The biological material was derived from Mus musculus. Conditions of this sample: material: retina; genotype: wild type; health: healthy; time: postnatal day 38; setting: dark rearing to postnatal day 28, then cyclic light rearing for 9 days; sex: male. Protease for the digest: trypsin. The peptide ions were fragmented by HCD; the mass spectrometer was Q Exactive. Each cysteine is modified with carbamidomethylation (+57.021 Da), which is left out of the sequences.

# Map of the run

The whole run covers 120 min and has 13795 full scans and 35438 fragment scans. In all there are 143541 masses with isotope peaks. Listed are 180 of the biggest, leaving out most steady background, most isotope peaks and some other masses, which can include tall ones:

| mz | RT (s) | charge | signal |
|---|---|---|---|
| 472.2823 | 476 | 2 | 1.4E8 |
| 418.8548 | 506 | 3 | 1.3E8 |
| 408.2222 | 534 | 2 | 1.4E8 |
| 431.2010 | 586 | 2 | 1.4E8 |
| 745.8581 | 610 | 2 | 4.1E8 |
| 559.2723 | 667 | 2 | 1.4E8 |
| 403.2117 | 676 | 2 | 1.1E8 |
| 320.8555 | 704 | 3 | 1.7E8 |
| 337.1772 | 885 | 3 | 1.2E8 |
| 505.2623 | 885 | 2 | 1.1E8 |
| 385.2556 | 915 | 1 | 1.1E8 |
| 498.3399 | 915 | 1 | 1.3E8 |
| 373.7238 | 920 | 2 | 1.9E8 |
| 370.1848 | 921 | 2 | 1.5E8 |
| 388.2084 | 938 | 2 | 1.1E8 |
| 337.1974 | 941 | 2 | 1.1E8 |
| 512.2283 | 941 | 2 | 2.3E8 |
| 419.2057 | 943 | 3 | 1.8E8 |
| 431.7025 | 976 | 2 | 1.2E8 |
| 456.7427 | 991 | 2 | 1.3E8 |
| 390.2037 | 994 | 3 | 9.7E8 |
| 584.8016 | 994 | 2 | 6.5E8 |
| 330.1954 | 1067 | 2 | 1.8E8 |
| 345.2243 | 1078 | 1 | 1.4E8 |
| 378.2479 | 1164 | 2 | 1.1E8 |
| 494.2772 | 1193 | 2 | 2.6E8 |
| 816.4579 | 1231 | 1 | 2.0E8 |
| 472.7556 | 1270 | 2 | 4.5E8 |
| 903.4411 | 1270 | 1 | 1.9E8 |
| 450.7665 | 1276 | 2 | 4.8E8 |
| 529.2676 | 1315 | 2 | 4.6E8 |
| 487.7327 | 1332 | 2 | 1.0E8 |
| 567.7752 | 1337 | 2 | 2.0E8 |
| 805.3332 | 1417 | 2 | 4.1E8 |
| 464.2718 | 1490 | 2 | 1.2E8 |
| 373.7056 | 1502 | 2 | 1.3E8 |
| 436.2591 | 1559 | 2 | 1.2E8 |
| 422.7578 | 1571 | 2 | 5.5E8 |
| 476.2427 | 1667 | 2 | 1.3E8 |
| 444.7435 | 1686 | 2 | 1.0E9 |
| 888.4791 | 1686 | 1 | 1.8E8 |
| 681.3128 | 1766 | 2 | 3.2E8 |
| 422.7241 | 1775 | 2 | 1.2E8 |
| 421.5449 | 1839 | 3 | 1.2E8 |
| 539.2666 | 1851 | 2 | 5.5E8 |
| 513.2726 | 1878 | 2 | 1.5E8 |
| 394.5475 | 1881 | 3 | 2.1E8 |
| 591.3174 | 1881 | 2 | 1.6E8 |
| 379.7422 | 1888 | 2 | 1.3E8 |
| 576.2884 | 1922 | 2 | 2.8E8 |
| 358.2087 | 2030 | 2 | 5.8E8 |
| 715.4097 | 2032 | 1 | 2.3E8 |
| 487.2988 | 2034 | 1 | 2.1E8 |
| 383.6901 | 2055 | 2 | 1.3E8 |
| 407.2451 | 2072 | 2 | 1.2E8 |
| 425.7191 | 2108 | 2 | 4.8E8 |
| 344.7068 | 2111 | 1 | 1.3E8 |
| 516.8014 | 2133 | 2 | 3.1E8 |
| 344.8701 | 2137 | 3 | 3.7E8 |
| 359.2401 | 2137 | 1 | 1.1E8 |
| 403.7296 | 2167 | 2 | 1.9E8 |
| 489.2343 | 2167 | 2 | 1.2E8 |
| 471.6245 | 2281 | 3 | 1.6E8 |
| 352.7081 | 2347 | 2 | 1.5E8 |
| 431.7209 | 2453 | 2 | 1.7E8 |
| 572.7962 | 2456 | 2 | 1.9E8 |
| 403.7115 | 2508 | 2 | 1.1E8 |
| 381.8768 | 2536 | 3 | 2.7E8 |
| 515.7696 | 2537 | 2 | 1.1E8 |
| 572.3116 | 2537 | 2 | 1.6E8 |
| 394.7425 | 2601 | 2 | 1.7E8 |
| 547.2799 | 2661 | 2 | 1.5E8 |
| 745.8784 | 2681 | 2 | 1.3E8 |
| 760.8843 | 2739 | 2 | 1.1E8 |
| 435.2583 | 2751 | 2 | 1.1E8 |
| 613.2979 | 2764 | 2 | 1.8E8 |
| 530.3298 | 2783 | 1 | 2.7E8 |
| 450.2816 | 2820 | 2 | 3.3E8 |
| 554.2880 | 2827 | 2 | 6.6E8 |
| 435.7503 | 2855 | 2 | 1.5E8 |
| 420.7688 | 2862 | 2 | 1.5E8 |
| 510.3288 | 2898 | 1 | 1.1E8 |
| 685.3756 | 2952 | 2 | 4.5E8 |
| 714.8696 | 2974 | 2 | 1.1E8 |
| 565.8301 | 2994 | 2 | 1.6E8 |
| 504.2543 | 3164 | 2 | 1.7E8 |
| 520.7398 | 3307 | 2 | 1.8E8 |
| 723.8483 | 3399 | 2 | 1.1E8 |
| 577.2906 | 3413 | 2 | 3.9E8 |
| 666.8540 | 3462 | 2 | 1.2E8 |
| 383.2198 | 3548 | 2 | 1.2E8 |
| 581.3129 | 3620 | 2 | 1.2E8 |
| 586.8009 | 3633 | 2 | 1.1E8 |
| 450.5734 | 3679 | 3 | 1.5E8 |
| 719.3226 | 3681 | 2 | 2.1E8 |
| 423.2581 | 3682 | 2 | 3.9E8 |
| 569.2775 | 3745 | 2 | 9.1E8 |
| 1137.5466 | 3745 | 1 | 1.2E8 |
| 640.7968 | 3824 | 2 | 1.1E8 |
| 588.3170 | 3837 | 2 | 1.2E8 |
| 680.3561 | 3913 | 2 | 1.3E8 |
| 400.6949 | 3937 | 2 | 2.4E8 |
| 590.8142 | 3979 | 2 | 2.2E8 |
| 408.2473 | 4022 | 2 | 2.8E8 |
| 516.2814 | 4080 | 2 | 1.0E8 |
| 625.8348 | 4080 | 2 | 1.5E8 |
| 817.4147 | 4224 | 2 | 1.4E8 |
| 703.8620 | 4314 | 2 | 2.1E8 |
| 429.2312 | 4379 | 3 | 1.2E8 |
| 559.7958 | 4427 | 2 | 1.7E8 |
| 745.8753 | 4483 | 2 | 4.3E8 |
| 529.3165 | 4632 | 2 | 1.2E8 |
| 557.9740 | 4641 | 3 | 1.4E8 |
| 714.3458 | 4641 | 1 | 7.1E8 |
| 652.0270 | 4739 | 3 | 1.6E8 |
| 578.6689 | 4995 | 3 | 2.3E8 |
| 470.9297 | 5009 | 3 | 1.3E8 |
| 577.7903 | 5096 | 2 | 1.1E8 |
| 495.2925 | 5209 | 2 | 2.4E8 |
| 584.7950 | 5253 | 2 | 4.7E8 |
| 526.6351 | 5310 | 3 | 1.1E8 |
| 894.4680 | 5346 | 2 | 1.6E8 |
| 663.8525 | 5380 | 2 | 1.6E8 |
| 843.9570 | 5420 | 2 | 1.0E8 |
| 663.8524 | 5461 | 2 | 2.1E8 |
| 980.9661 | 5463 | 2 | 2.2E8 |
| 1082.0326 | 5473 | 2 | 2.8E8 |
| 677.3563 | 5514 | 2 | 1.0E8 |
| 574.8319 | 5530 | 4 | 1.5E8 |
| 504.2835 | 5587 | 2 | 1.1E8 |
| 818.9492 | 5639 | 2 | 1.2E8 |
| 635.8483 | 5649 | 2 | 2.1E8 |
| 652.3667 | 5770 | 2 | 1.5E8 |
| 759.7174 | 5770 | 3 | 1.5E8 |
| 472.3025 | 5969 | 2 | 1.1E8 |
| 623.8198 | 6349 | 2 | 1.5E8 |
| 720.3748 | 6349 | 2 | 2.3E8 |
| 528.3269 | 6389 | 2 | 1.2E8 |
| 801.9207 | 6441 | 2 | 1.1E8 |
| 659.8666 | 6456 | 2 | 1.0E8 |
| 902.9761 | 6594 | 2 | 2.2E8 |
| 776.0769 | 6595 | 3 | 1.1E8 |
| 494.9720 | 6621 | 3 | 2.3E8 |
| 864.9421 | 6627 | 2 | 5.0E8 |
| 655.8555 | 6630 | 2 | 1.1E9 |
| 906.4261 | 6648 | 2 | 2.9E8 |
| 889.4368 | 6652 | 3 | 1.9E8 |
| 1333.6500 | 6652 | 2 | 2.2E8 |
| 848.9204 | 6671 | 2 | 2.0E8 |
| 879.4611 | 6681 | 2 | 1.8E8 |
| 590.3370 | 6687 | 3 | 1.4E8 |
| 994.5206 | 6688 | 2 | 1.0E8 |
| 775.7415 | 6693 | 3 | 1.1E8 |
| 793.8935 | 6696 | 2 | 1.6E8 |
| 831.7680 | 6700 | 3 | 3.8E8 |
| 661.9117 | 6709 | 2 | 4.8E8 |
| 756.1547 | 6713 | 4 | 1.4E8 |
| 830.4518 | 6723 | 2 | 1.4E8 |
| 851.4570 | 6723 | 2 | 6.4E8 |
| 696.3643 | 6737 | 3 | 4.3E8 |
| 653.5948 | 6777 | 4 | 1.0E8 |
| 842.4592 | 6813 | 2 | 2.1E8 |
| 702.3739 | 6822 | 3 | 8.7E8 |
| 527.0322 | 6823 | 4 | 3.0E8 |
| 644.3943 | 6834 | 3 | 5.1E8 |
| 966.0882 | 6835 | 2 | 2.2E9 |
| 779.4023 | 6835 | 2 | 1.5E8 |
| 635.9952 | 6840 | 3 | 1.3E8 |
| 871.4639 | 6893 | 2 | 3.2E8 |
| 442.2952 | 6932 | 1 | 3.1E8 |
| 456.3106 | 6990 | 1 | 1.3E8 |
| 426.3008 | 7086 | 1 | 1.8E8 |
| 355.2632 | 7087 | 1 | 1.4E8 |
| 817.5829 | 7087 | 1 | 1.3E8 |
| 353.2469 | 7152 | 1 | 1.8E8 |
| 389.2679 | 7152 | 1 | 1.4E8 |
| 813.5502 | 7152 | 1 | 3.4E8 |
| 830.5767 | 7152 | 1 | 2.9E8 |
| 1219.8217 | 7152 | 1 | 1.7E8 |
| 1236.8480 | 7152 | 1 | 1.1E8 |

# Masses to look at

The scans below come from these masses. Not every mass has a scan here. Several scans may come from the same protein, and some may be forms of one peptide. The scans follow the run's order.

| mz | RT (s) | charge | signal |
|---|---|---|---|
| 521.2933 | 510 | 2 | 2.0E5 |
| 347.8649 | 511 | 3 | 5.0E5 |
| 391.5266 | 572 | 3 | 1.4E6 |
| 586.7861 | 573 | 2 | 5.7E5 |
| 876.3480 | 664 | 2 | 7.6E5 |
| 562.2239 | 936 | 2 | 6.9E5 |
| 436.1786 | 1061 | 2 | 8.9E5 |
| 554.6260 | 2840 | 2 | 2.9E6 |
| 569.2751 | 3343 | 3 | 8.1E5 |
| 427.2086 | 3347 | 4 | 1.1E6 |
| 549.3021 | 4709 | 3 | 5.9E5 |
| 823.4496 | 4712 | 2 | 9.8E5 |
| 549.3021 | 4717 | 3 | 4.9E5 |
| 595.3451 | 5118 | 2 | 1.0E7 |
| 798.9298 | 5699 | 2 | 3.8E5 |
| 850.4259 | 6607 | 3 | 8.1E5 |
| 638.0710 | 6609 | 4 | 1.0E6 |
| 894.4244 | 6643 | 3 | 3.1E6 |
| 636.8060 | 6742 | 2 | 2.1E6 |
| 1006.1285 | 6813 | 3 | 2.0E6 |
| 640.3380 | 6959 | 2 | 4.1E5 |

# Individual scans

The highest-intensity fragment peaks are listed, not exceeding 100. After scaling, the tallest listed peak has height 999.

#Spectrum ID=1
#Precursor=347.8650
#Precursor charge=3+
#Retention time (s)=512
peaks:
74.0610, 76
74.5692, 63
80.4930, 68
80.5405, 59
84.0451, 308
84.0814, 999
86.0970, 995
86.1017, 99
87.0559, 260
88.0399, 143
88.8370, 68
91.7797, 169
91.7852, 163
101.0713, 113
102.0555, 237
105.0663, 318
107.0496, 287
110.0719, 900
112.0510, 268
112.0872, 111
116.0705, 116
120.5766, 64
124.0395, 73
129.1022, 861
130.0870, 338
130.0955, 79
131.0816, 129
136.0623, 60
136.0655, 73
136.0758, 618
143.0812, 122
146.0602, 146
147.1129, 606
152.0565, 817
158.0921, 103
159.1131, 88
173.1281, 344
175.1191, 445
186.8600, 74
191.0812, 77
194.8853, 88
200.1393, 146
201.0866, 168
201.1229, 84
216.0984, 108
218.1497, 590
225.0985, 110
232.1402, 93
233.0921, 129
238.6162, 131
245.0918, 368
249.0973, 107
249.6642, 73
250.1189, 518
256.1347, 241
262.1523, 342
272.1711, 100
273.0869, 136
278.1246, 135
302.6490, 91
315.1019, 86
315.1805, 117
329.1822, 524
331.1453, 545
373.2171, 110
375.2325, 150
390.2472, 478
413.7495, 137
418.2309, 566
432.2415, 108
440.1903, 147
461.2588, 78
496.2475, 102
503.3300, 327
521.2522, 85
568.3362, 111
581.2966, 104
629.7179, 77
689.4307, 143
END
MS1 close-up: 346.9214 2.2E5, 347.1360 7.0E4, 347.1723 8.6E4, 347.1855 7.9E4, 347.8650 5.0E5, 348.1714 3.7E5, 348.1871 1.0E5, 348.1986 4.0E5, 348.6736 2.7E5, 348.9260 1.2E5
Proposed sequence: SQHSVLSRK, 0.99
Identified fragments: 74.0610 is y1^2 | 84.0451 is Imm-Q-NH3 | 84.0814 is Imm-K-NH3 | 86.0970 is Imm-L/I | 101.0713 is Imm-Q | 110.0719 is Imm-H | 112.0872 is Imm-R-NH3 | 129.1022 is y1-H2O | 130.0870 is y1-NH3 | 147.1129 is y1 | 216.0984 is b2 | 373.2171 is y3-NH3 | 390.2472 is y3 | 413.7495 is y7^2 | 440.1903 is b4 | 503.3300 is y4 | 521.2522 is b5-H2O | 689.4307 is y6

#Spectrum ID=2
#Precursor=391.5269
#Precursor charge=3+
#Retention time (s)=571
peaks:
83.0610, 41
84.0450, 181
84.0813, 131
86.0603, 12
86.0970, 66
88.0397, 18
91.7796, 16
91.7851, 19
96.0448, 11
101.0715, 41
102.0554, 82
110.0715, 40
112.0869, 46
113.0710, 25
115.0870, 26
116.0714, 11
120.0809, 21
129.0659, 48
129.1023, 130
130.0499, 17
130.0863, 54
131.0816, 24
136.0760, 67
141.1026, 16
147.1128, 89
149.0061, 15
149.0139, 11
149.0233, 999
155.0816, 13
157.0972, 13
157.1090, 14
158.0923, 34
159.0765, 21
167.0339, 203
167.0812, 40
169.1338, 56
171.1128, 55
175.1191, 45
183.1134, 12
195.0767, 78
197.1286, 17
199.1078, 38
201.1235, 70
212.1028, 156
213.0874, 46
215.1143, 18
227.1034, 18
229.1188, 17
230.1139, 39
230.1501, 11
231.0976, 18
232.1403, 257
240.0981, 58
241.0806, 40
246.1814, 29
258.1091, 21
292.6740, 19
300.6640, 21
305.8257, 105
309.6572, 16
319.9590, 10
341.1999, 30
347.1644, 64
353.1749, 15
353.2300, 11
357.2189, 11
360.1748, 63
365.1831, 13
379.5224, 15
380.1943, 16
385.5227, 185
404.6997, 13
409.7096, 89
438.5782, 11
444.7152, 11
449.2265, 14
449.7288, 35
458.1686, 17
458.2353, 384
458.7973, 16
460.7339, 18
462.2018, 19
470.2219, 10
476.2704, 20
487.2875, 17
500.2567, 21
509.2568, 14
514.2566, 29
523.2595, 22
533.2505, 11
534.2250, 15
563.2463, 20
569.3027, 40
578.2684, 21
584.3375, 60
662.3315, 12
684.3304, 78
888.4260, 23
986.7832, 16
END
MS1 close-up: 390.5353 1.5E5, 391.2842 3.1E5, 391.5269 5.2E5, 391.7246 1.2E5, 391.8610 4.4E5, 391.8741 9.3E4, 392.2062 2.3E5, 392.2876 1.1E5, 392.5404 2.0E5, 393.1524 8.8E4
Proposed sequence: QEPVRTDDGR, 0.99
Identified fragments: 84.0450 is Imm-E-H2O | 88.0397 is Imm-D | 101.0715 is a1 | 102.0554 is Imm-E | 112.0869 is Imm-R-NH3 | 157.1090 is y1-H2O | 158.0923 is y1-NH3 | 175.1191 is y1 | 215.1143 is y2-NH3 | 230.1139 is a2 | 232.1403 is y2 | 240.0981 is b2-H2O | 241.0806 is b2-NH3 | 258.1091 is b2 | 305.8257 is y8^3 | 347.1644 is y3 | 353.2300 is int(PVR) | 360.1748 is y6^2 | 385.5227 is precursor-H2O^3 | 404.6997 is b7-H2O^2 | 409.7096 is y7^2 | 449.2265 is y8-H2O^2 | 458.2353 is y8^2 | 563.2463 is y5 | 569.3027 is int(PVRTD) | 684.3304 is int(PVRTDD)

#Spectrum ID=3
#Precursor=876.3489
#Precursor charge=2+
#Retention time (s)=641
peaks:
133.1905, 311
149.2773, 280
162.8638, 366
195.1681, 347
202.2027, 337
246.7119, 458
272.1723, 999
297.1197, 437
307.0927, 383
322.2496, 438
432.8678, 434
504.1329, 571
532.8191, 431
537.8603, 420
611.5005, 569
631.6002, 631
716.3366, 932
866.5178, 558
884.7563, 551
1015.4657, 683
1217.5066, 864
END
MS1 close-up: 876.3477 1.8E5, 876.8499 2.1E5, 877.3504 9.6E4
Proposed sequence: SGCTEDSGGGQGSGGGEPR, 0.60
Identified fragments: 272.1723 is y2 | 716.3366 is y8 | 1015.4657 is y12 | 1217.5066 is y14

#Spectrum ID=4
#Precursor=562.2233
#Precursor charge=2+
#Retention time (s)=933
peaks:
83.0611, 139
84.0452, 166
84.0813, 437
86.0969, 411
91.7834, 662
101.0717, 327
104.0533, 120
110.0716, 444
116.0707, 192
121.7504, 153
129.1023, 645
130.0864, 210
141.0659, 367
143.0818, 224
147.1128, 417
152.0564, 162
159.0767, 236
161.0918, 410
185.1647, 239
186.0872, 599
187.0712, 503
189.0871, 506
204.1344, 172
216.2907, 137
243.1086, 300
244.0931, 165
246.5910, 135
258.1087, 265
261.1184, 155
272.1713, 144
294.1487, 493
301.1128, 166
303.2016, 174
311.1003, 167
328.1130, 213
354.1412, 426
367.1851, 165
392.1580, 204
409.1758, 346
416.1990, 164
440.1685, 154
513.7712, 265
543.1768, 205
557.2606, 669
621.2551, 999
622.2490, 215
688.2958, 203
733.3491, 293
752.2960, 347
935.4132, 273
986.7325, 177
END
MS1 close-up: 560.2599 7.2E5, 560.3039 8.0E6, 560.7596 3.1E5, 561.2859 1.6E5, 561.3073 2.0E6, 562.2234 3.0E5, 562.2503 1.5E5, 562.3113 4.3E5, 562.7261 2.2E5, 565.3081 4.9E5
Proposed sequence: ADGQMPDDM[+15.9949]K, 0.99
Identified fragments: 84.0452 is Imm-Q-NH3 | 84.0813 is Imm-K-NH3 | 101.0717 is Imm-Q | 104.0533 is Imm-M | 129.1023 is y1-H2O | 130.0864 is y1-NH3 | 147.1128 is y1 | 159.0767 is a2 | 187.0712 is b2 | 244.0931 is b3 | 294.1487 is y2 | 301.1128 is int(DGQ) | 328.1130 is int(PDD) | 354.1412 is b4-H2O | 409.1758 is y3 | 557.2606 is y5-CH4SO | 621.2551 is y5 | 688.2958 is y6-CH4SO | 752.2960 is y6

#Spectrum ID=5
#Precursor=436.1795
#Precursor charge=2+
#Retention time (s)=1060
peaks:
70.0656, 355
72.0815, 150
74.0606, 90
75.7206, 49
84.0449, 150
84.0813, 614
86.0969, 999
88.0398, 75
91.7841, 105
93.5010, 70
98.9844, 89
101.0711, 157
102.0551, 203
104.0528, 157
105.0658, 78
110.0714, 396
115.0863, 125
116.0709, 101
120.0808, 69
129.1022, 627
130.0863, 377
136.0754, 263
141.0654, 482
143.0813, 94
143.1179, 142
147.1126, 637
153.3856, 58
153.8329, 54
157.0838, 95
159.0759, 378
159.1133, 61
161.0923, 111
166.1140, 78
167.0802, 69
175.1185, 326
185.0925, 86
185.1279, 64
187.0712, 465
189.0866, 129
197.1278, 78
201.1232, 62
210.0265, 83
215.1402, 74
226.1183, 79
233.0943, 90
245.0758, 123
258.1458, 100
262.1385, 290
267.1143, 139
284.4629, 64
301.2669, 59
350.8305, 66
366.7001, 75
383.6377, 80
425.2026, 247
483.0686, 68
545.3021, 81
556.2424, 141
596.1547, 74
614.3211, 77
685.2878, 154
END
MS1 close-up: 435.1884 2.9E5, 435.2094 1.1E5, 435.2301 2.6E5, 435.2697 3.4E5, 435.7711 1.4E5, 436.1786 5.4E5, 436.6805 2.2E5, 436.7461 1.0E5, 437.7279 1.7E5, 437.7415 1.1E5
Proposed sequence: ADEMYDK, 0.99
Identified fragments: 84.0449 is Imm-E-H2O | 84.0813 is Imm-K-NH3 | 88.0398 is Imm-D | 102.0551 is Imm-E | 104.0528 is Imm-M | 129.1022 is y1-H2O | 130.0863 is y1-NH3 | 136.0754 is Imm-Y | 147.1126 is y1 | 159.0759 is a2 | 187.0712 is b2 | 262.1385 is y2 | 425.2026 is y3 | 556.2424 is y4 | 685.2878 is y5

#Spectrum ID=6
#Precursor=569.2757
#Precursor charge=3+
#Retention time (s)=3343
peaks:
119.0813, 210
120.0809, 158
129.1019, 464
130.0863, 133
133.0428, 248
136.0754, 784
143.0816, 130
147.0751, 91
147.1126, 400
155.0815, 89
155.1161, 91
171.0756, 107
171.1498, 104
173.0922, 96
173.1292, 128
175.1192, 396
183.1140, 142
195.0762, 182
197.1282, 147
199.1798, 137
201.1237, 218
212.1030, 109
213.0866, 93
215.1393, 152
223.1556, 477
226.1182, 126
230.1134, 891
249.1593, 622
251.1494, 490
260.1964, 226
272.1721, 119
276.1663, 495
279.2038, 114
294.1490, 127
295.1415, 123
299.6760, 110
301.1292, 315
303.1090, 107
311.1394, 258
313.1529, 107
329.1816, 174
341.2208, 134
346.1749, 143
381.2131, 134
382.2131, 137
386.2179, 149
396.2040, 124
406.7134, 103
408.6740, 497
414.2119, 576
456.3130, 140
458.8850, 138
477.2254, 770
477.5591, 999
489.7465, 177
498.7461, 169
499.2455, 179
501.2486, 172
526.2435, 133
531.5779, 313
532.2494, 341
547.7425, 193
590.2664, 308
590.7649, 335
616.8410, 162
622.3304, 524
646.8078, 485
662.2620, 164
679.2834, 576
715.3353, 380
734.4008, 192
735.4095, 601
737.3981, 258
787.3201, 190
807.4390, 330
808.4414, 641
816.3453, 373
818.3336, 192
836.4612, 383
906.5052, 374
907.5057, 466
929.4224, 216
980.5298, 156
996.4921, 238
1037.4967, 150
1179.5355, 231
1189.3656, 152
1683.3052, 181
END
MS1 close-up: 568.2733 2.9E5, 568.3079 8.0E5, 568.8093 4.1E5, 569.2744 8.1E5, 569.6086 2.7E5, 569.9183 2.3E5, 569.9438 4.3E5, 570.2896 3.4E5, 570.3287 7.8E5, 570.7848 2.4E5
Proposed sequence: IYHLSYLHNCETR, 0.99
Identified fragments: 133.0428 is Imm-C(cam) | 136.0754 is Imm-Y | 175.1192 is y1 | 249.1593 is a2 | 276.1663 is y2 | 386.2179 is a3 | 396.2040 is b3-H2O | 408.6740 is y6^2 | 414.2119 is b3 | 477.2254 is y11^3 | 477.5591 is y11^3 isotope | 501.2486 is int(YHLS) | 531.5779 is y12^3 | 590.2664 is y9^2 | 590.7649 is y9^2 isotope | 646.8078 is y10^2 | 662.2620 is y5-NH3 | 679.2834 is y5 | 715.3353 is y11^2 | 816.3453 is y6 | 929.4224 is y7 | 1179.5355 is y9

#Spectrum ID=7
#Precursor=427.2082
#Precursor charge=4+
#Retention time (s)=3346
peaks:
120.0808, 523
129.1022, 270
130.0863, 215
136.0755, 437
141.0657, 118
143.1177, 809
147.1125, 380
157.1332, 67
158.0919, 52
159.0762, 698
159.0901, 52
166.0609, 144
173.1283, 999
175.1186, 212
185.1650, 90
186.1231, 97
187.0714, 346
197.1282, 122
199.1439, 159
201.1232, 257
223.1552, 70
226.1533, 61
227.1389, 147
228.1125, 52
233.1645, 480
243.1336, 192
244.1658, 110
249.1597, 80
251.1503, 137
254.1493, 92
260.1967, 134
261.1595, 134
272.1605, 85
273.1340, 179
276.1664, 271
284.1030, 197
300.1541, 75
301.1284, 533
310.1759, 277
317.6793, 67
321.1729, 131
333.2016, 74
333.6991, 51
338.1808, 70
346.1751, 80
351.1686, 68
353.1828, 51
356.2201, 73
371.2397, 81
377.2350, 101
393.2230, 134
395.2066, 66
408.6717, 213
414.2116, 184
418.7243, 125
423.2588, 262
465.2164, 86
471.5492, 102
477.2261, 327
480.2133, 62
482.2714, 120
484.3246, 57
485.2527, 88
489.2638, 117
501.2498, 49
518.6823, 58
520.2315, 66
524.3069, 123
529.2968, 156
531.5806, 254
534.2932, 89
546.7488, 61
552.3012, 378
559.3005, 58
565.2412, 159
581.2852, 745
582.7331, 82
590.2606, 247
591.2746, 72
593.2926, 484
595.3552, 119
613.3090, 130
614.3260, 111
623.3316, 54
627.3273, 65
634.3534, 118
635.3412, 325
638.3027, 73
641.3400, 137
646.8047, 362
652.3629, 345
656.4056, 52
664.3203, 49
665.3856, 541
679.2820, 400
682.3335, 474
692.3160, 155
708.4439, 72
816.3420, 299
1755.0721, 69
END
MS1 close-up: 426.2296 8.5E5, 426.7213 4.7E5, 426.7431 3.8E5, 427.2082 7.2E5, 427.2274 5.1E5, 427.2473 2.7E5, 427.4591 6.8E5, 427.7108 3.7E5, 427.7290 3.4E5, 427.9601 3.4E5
The same neutral mass as scan 6, at another charge and at about the same time. Shared peaks include that scan's y2, y5, y6, y6^2, y9^2, y10^2, y11^3 and y12^3.
Proposed sequence: IYHLSYLHNCETR, 0.99
Identified fragments: 136.0755 is Imm-Y | 158.0919 is y1-NH3 | 175.1186 is y1 | 249.1597 is a2 | 276.1664 is y2 | 408.6717 is y6^2 | 414.2116 is b3 | 465.2164 is y7^2 | 477.2261 is y11^3 | 531.5806 is y12^3 | 546.7488 is y8^2 | 565.2412 is y4 | 590.2606 is y9^2 | 614.3260 is b5 | 646.8047 is y10^2 | 679.2820 is y5 | 816.3420 is y6

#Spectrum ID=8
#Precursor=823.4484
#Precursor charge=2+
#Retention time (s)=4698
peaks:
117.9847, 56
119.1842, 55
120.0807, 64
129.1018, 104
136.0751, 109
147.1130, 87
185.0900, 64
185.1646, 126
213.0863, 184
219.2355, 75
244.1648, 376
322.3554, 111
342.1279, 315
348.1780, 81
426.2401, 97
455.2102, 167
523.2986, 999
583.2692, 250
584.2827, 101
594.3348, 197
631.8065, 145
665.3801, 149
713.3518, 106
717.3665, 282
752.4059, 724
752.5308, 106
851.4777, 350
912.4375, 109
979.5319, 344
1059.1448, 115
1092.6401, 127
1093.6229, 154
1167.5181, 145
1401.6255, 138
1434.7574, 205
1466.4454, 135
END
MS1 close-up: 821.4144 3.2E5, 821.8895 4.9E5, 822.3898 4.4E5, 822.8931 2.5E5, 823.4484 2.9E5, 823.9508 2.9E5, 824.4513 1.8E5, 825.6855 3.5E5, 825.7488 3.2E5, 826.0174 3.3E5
Proposed sequence: VLPDELQVSAAPPGPR, 0.99
Identified fragments: 185.0900 is int(PD-CO) | 185.1646 is a2 | 213.0863 is int(PD) | 342.1279 is int(PDE) | 426.2401 is y4 | 455.2102 is int(LPDE) | 523.2986 is y5 | 583.2692 is int(PDELQ) | 594.3348 is y6 | 665.3801 is y7 | 717.3665 is y14^2 | 752.4059 is y8 | 851.4777 is y9 | 979.5319 is y10

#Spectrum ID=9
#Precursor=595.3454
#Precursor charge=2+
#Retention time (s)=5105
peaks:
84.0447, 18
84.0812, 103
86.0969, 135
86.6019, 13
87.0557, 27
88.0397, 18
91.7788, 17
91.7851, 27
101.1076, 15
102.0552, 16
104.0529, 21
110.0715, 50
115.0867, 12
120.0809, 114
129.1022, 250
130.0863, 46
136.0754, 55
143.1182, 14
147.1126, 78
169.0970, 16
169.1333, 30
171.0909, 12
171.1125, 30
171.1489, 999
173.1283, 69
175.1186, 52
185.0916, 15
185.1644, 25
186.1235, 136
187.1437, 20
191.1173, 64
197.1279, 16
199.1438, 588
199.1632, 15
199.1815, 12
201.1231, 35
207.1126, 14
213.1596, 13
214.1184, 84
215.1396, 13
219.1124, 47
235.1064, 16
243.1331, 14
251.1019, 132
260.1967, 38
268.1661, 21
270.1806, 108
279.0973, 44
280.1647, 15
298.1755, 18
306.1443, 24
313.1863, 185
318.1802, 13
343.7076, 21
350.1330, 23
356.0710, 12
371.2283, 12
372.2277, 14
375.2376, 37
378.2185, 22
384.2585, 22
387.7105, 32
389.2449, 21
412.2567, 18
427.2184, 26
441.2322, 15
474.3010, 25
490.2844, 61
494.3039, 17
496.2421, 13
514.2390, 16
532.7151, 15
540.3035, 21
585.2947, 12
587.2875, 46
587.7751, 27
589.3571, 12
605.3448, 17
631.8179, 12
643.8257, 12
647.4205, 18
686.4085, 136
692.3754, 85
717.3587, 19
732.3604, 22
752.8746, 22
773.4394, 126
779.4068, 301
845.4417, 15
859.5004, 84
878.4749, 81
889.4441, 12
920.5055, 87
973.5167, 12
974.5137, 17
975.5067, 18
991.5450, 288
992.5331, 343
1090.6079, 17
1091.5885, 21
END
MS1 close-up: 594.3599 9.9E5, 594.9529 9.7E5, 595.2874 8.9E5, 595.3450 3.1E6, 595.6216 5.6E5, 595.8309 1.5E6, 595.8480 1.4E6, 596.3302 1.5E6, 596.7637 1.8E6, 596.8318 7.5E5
Proposed sequence: VVAFSPVTELK, 0.99
Identified fragments: 84.0447 is Imm-E-H2O | 84.0812 is Imm-K-NH3 | 86.0969 is Imm-L/I | 101.1076 is Imm-K | 102.0552 is Imm-E | 120.0809 is Imm-F | 129.1022 is y1-H2O | 130.0863 is y1-NH3 | 143.1182 is int(VA-CO) | 147.1126 is y1 | 169.1333 is int(PV-CO) | 171.1125 is int(VA) | 171.1489 is a2 | 173.1283 is int(VT-CO) | 185.0916 is int(SP) | 191.1173 is int(AF-CO) | 197.1279 is int(PV) | 199.1438 is b2 | 201.1231 is int(VT) | 207.1126 is int(FS-CO) | 215.1396 is int(EL-CO) | 219.1124 is int(AF) | 235.1064 is int(FS) | 243.1331 is int(EL) | 260.1967 is y2 | 270.1806 is b3 | 280.1647 is int(PVT-H2O) | 298.1755 is int(PVT) | 306.1443 is int(AFS) | 318.1802 is int(VAF) | 343.7076 is y6^2 | 371.2283 is y3-H2O | 378.2185 is y7-H2O^2 | 427.2184 is int(PVTE) | 490.2844 is y4 | 540.3035 is int(PVTEL) | 589.3571 is y5 | 686.4085 is y6 | 773.4394 is y7 | 920.5055 is y8 | 974.5137 is y9-NH3 | 991.5450 is y9 | 1090.6079 is y10
Further peaks fit a co-eluting peptide: VVNVSSMVSLR/2 at m/z 595.83, with 175.1186 is y1 | 313.1863 is b3 | 375.2376 is y3 | 412.2567 is b4 | 474.3010 is y4 | 605.3448 is y5 | 692.3754 is y6 | 717.3587 is b7 | 779.4068 is y7 | 878.4749 is y8 | 1091.5885 is y10

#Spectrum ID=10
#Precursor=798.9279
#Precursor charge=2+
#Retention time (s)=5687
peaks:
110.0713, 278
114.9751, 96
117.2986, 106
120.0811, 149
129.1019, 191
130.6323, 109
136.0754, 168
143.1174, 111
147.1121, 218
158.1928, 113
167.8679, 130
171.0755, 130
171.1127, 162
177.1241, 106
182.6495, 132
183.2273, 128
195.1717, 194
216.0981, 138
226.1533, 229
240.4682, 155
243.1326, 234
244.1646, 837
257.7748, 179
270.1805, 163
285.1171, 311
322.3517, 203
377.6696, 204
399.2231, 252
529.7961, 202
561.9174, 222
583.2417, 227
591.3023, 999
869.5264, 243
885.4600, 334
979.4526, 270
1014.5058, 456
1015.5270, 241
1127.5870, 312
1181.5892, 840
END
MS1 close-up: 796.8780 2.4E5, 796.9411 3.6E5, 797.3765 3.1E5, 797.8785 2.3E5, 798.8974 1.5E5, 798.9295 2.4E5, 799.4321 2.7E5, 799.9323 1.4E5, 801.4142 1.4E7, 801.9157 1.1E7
Proposed sequence: VGLEAIELDDGAAVPK, 0.90
Identified fragments: 129.1019 is a2 | 143.1174 is int(GL-CO) | 147.1121 is y1 | 171.1127 is int(GL) | 226.1533 is y2-H2O | 243.1326 is int(LE) | 244.1646 is y2 | 270.1805 is b3 | 399.2231 is b4 | 591.3023 is y12-NH3^2 | 885.4600 is y9 | 1014.5058 is y10 | 1127.5870 is y11 | 1181.5892 is y12-NH3

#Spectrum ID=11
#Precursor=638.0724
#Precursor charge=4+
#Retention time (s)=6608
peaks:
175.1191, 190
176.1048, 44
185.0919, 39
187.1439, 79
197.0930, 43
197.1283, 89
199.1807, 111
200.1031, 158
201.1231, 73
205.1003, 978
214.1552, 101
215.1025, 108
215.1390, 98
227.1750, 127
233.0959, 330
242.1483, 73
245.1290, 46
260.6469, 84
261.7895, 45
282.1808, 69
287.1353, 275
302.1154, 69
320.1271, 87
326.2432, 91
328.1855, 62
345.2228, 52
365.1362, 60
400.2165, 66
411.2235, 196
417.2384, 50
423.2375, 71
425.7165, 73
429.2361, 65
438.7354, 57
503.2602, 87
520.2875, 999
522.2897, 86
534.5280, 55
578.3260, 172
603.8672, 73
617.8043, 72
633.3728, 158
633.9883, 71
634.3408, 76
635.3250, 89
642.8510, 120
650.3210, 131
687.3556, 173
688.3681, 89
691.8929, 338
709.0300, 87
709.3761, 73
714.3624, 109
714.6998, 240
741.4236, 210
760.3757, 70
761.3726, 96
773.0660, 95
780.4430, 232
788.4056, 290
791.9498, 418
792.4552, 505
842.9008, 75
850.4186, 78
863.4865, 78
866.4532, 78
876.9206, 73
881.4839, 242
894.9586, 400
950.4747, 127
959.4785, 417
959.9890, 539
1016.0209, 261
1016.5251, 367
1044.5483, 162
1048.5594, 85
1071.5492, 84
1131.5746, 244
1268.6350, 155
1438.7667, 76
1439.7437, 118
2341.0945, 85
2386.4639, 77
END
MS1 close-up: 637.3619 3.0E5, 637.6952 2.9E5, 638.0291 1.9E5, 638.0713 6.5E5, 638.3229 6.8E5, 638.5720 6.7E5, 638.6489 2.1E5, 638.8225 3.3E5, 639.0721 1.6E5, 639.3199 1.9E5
Proposed sequence: TMSAQIEGGVHGLHSYTFLPFTR, 0.99
Identified fragments: 175.1191 is y1 | 200.1031 is int(AQ) | 205.1003 is a2 | 214.1552 is int(QI-CO) | 233.0959 is b2 | 242.1483 is int(QI) | 245.1290 is int(PF) | 260.6469 is y4^2 | 287.1353 is int(SAQ) | 302.1154 is b3-H2O | 320.1271 is b3 | 400.2165 is int(SAQI) | 423.2375 is y3 | 503.2602 is y4-NH3 | 520.2875 is y4 | 633.3728 is y5 | 773.0660 is y21^3 | 780.4430 is y6 | 788.4056 is y13^2 | 850.4186 is precursor^3 | 863.4865 is y7-H2O | 866.4532 is y15^2 | 876.9206 is b17-NH3^2 | 881.4839 is y7 | 894.9586 is y16^2 | 950.4747 is y17-H2O^2 | 959.4785 is y17^2 | 1016.0209 is y18^2 | 1016.5251 is y18^2 isotope | 1044.5483 is y8 | 1071.5492 is y19-NH3^2 | 1131.5746 is y9 | 1268.6350 is y10 | 1438.7667 is y12

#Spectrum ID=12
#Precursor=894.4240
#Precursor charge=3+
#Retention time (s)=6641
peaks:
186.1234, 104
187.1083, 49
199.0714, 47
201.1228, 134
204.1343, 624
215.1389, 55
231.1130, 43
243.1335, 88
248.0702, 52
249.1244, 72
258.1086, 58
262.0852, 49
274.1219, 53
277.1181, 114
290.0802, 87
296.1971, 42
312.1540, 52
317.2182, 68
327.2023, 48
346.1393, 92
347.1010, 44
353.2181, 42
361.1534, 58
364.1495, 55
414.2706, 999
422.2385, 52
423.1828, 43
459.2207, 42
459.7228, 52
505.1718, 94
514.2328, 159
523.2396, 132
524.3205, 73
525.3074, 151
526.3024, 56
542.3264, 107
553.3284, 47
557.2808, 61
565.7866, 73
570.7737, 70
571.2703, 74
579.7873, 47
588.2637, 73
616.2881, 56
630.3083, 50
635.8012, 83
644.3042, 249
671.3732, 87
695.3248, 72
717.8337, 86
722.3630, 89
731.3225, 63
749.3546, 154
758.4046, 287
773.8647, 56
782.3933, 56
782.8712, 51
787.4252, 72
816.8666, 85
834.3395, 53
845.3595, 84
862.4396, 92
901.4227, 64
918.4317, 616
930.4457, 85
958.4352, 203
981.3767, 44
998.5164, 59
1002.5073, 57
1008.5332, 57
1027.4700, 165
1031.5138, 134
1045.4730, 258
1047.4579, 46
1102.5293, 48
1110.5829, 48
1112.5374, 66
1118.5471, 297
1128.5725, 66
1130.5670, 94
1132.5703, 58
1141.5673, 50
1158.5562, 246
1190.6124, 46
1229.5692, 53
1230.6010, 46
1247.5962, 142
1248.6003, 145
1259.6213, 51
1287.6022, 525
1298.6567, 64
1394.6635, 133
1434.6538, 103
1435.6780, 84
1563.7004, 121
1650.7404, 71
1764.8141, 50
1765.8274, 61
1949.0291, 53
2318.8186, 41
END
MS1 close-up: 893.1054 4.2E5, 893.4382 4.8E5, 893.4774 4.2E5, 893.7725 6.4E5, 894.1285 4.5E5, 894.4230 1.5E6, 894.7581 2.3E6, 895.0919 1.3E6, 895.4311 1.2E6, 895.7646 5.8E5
Proposed sequence: CEGLRDNLSLEFESLCSEQPIGK, 0.99
Identified fragments: 186.1234 is y2-H2O | 187.1083 is y2-NH3 | 201.1228 is int(LS) | 204.1343 is y2 | 215.1389 is int(LE-CO) | 243.1335 is int(LE) | 248.0702 is int(CS) | 249.1244 is int(EF-CO) | 258.1086 is int(EQ) | 262.0852 is a2 | 274.1219 is int(LC) | 277.1181 is int(EF) | 290.0802 is b2 | 317.2182 is y3 | 346.1393 is int(FES-H2O) | 347.1010 is b3 | 361.1534 is int(SLC) | 364.1495 is int(FES) | 414.2706 is y4 | 423.1828 is b7^2 | 459.7228 is y8^2 | 505.1718 is int(CSEQ) | 514.2328 is b9-H2O^2 | 523.2396 is b9^2 | 525.3074 is y5-NH3 | 542.3264 is y5 | 570.7737 is b10-H2O^2 | 571.2703 is b10-NH3^2 | 579.7873 is b10^2 | 616.2881 is b5 | 644.3042 is b11^2 | 671.3732 is y6 | 717.8337 is b12^2 | 731.3225 is b6 | 758.4046 is y7 | 816.8666 is b14-H2O^2 | 845.3595 is b7 | 918.4317 is y8 | 930.4457 is a8 | 958.4352 is b8 | 1027.4700 is b9-H2O | 1031.5138 is y9 | 1045.4730 is b9 | 1102.5293 is y19-H2O^2 | 1118.5471 is y10 | 1130.5670 is a10 | 1158.5562 is b10 | 1229.5692 is y11-H2O | 1247.5962 is y11 | 1248.6003 is y11 isotope | 1287.6022 is b11 | 1394.6635 is y12 | 1434.6538 is b12 | 1563.7004 is b13 | 1650.7404 is b14

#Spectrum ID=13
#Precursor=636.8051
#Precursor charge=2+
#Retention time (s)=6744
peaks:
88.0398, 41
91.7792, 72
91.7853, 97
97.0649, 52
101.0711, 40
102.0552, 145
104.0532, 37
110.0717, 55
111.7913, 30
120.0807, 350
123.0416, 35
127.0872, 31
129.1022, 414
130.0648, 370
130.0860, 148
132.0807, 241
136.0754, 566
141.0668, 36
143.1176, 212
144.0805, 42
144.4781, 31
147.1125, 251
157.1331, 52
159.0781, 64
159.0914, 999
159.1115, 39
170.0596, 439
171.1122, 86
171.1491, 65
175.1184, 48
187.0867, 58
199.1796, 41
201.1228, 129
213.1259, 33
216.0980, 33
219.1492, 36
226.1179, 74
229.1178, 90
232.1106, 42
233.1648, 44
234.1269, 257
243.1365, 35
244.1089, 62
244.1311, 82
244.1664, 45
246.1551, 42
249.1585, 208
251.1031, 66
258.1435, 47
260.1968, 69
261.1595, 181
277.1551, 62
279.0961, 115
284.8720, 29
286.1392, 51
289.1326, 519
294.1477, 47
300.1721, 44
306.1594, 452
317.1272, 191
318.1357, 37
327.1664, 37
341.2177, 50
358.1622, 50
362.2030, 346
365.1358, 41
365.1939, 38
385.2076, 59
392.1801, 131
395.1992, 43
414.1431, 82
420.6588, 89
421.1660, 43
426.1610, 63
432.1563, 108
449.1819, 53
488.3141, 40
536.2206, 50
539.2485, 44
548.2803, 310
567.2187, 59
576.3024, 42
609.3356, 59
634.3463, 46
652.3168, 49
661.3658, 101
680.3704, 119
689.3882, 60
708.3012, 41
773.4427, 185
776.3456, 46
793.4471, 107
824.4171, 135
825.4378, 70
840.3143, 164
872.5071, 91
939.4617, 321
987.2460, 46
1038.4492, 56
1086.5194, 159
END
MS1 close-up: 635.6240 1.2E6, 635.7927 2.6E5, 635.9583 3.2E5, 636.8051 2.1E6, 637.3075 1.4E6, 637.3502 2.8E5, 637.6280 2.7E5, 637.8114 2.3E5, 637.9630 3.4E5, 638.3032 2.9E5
Proposed sequence: WFDYLWTNK, 0.99
Identified fragments: 88.0398 is Imm-D | 120.0807 is Imm-F | 129.1022 is y1-H2O | 130.0860 is y1-NH3 | 136.0754 is Imm-Y | 147.1125 is y1 | 159.0914 is Imm-W | 244.1311 is y2-NH3 | 261.1595 is y2 | 306.1594 is a2 | 362.2030 is y3 | 392.1801 is int(DYL) | 449.1819 is b3 | 539.2485 is int(FDYL) | 548.2803 is y4 | 661.3658 is y5 | 824.4171 is y6 | 939.4617 is y7 | 1086.5194 is y8

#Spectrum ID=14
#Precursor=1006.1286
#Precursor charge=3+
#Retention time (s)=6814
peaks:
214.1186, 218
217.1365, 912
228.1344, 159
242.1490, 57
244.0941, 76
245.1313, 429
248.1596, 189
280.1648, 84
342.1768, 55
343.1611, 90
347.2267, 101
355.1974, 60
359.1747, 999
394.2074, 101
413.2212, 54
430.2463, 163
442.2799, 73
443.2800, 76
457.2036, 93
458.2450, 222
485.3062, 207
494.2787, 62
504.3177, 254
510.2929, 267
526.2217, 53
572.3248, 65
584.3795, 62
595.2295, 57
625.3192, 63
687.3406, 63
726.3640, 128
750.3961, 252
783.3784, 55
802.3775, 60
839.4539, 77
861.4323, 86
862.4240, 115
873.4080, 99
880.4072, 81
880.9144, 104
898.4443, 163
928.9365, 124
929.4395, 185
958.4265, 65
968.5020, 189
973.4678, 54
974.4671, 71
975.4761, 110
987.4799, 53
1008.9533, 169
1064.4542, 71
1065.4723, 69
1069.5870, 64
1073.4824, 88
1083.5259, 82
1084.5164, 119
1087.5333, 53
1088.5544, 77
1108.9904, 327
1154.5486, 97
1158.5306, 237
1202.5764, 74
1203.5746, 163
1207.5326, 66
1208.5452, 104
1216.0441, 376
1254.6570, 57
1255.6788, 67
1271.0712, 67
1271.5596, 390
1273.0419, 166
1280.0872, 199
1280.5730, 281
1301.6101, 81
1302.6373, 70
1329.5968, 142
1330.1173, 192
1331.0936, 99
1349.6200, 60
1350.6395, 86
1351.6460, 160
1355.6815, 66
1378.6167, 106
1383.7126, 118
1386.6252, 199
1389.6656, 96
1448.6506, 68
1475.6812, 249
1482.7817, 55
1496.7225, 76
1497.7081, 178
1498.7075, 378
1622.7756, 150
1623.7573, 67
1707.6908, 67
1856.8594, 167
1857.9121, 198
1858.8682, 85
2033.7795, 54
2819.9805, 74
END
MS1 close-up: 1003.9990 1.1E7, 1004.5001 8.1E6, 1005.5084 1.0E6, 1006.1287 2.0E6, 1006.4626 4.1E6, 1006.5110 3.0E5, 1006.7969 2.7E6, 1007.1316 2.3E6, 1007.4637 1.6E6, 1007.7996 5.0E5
Proposed sequence: MINVQDVAECPHFSSFADELTDYVTK, 0.99
Identified fragments: 214.1186 is int(NV) | 217.1365 is a2 | 228.1344 is int(IN) | 244.0941 is int(QD) | 245.1313 is b2 | 248.1596 is y2 | 342.1768 is int(NVQ) | 343.1611 is int(VQD) | 347.2267 is y3 | 359.1747 is b3 | 430.2463 is a4 | 457.2036 is int(NVQD) | 458.2450 is b4 | 510.2929 is y4 | 625.3192 is y5 | 726.3640 is y6 | 783.3784 is b7-NH3 | 839.4539 is y7 | 880.4072 is y15^2 | 880.9144 is y15^2 isotope | 928.9365 is y16^2 | 929.4395 is y16^2 isotope | 958.4265 is b17-H2O^2 | 968.5020 is y8 | 1008.9533 is y17^2 | 1064.4542 is y18-H2O^2 | 1073.4824 is y18^2 | 1083.5259 is y9 | 1108.9904 is y19^2 | 1154.5486 is y10 | 1158.5306 is y20^2 | 1207.5326 is y21-NH3^2 | 1216.0441 is y21^2 | 1271.0712 is y22-H2O^2 | 1271.5596 is y22-NH3^2 | 1280.0872 is y22^2 | 1301.6101 is y11 | 1329.5968 is y23^2 | 1386.6252 is y24^2 | 1475.6812 is y13 | 1622.7756 is y14 | 1856.8594 is y16

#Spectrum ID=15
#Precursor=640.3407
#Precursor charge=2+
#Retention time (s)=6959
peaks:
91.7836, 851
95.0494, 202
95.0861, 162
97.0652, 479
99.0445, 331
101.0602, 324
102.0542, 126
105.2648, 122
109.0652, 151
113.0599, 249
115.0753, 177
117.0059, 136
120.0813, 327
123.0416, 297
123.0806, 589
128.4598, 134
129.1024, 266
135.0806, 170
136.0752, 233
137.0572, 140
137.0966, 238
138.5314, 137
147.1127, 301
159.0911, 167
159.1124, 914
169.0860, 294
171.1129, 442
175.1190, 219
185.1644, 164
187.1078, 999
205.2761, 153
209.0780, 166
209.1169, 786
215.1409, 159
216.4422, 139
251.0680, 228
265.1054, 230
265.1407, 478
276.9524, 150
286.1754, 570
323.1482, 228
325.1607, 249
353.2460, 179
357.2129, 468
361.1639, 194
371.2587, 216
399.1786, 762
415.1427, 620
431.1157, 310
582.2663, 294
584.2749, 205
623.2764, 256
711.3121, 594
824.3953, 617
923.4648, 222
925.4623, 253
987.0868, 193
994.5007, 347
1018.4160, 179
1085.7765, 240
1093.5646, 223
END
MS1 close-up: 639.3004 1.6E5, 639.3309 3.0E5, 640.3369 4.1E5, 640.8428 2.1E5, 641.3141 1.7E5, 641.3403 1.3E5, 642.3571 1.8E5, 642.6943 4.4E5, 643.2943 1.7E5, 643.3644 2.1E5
Proposed sequence: SVVAVLEEFMR, 0.99
Identified fragments: 102.0542 is Imm-E | 120.0813 is Imm-F | 159.1124 is a2 | 175.1190 is y1 | 187.1078 is b2 | 286.1754 is b3 | 357.2129 is b4 | 582.2663 is y4 | 711.3121 is y5 | 824.3953 is y6 | 923.4648 is y7 | 994.5007 is y8 | 1093.5646 is y9

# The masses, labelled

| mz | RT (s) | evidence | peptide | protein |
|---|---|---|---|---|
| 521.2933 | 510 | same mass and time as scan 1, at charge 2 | SQHSVLSRK | Stx3 |
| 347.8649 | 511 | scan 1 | SQHSVLSRK | Stx3 |
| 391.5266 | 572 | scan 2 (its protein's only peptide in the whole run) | QEPVRTDDGR | Rhob (rests on one peptide) |
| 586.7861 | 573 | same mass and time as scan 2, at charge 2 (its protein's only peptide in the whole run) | QEPVRTDDGR | Rhob (rests on one peptide) |
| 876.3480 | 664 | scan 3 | SGCTEDSGGGQGSGGGEPR (uncertain) | Impdh1, if the peptide is right |
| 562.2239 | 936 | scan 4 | ADGQMPDDM[+15.9949]K | Grk1 |
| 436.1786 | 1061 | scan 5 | ADEMYDK | Tomm70 |
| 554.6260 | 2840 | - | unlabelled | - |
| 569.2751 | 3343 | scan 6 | IYHLSYLHNCETR | Pde6b |
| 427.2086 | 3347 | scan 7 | IYHLSYLHNCETR | Pde6b |
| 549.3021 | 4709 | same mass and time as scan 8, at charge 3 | VLPDELQVSAAPPGPR | Igsf8 |
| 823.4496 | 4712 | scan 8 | VLPDELQVSAAPPGPR | Igsf8 |
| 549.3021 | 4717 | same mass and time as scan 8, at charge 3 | VLPDELQVSAAPPGPR | Igsf8 |
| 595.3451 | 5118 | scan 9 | VVAFSPVTELK | Pfkl |
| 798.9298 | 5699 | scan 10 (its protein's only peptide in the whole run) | VGLEAIELDDGAAVPK | Svop (rests on one peptide) |
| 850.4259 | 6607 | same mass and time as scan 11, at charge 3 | TMSAQIEGGVHGLHSYTFLPFTR | Impdh1 |
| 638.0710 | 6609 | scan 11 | TMSAQIEGGVHGLHSYTFLPFTR | Impdh1 |
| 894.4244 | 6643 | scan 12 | CEGLRDNLSLEFESLCSEQPIGK | Grk1 |
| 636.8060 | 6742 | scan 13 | WFDYLWTNK | Cnga1 (or a close relative) |
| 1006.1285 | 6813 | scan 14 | MINVQDVAECPHFSSFADELTDYVTK | Pde6b |
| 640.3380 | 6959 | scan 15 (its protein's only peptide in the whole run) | SVVAVLEEFMR | Protein Njmu-R1 (Q9CYI0) (rests on one peptide) |

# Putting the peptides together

- Scans 4 and 12: 2 peptides of Rhodopsin kinase GRK1 (Grk1, Q9WVL4). These scans cover residues 47-69 and 536-545 of its 564 residues.
- Scans 6, 7 and 14: 2 peptides of Rod cGMP-specific 3',5'-cyclic phosphodiesterase subunit beta (Pde6b, P23440). These scans cover residues 148-173 and 222-234 of its 856 residues.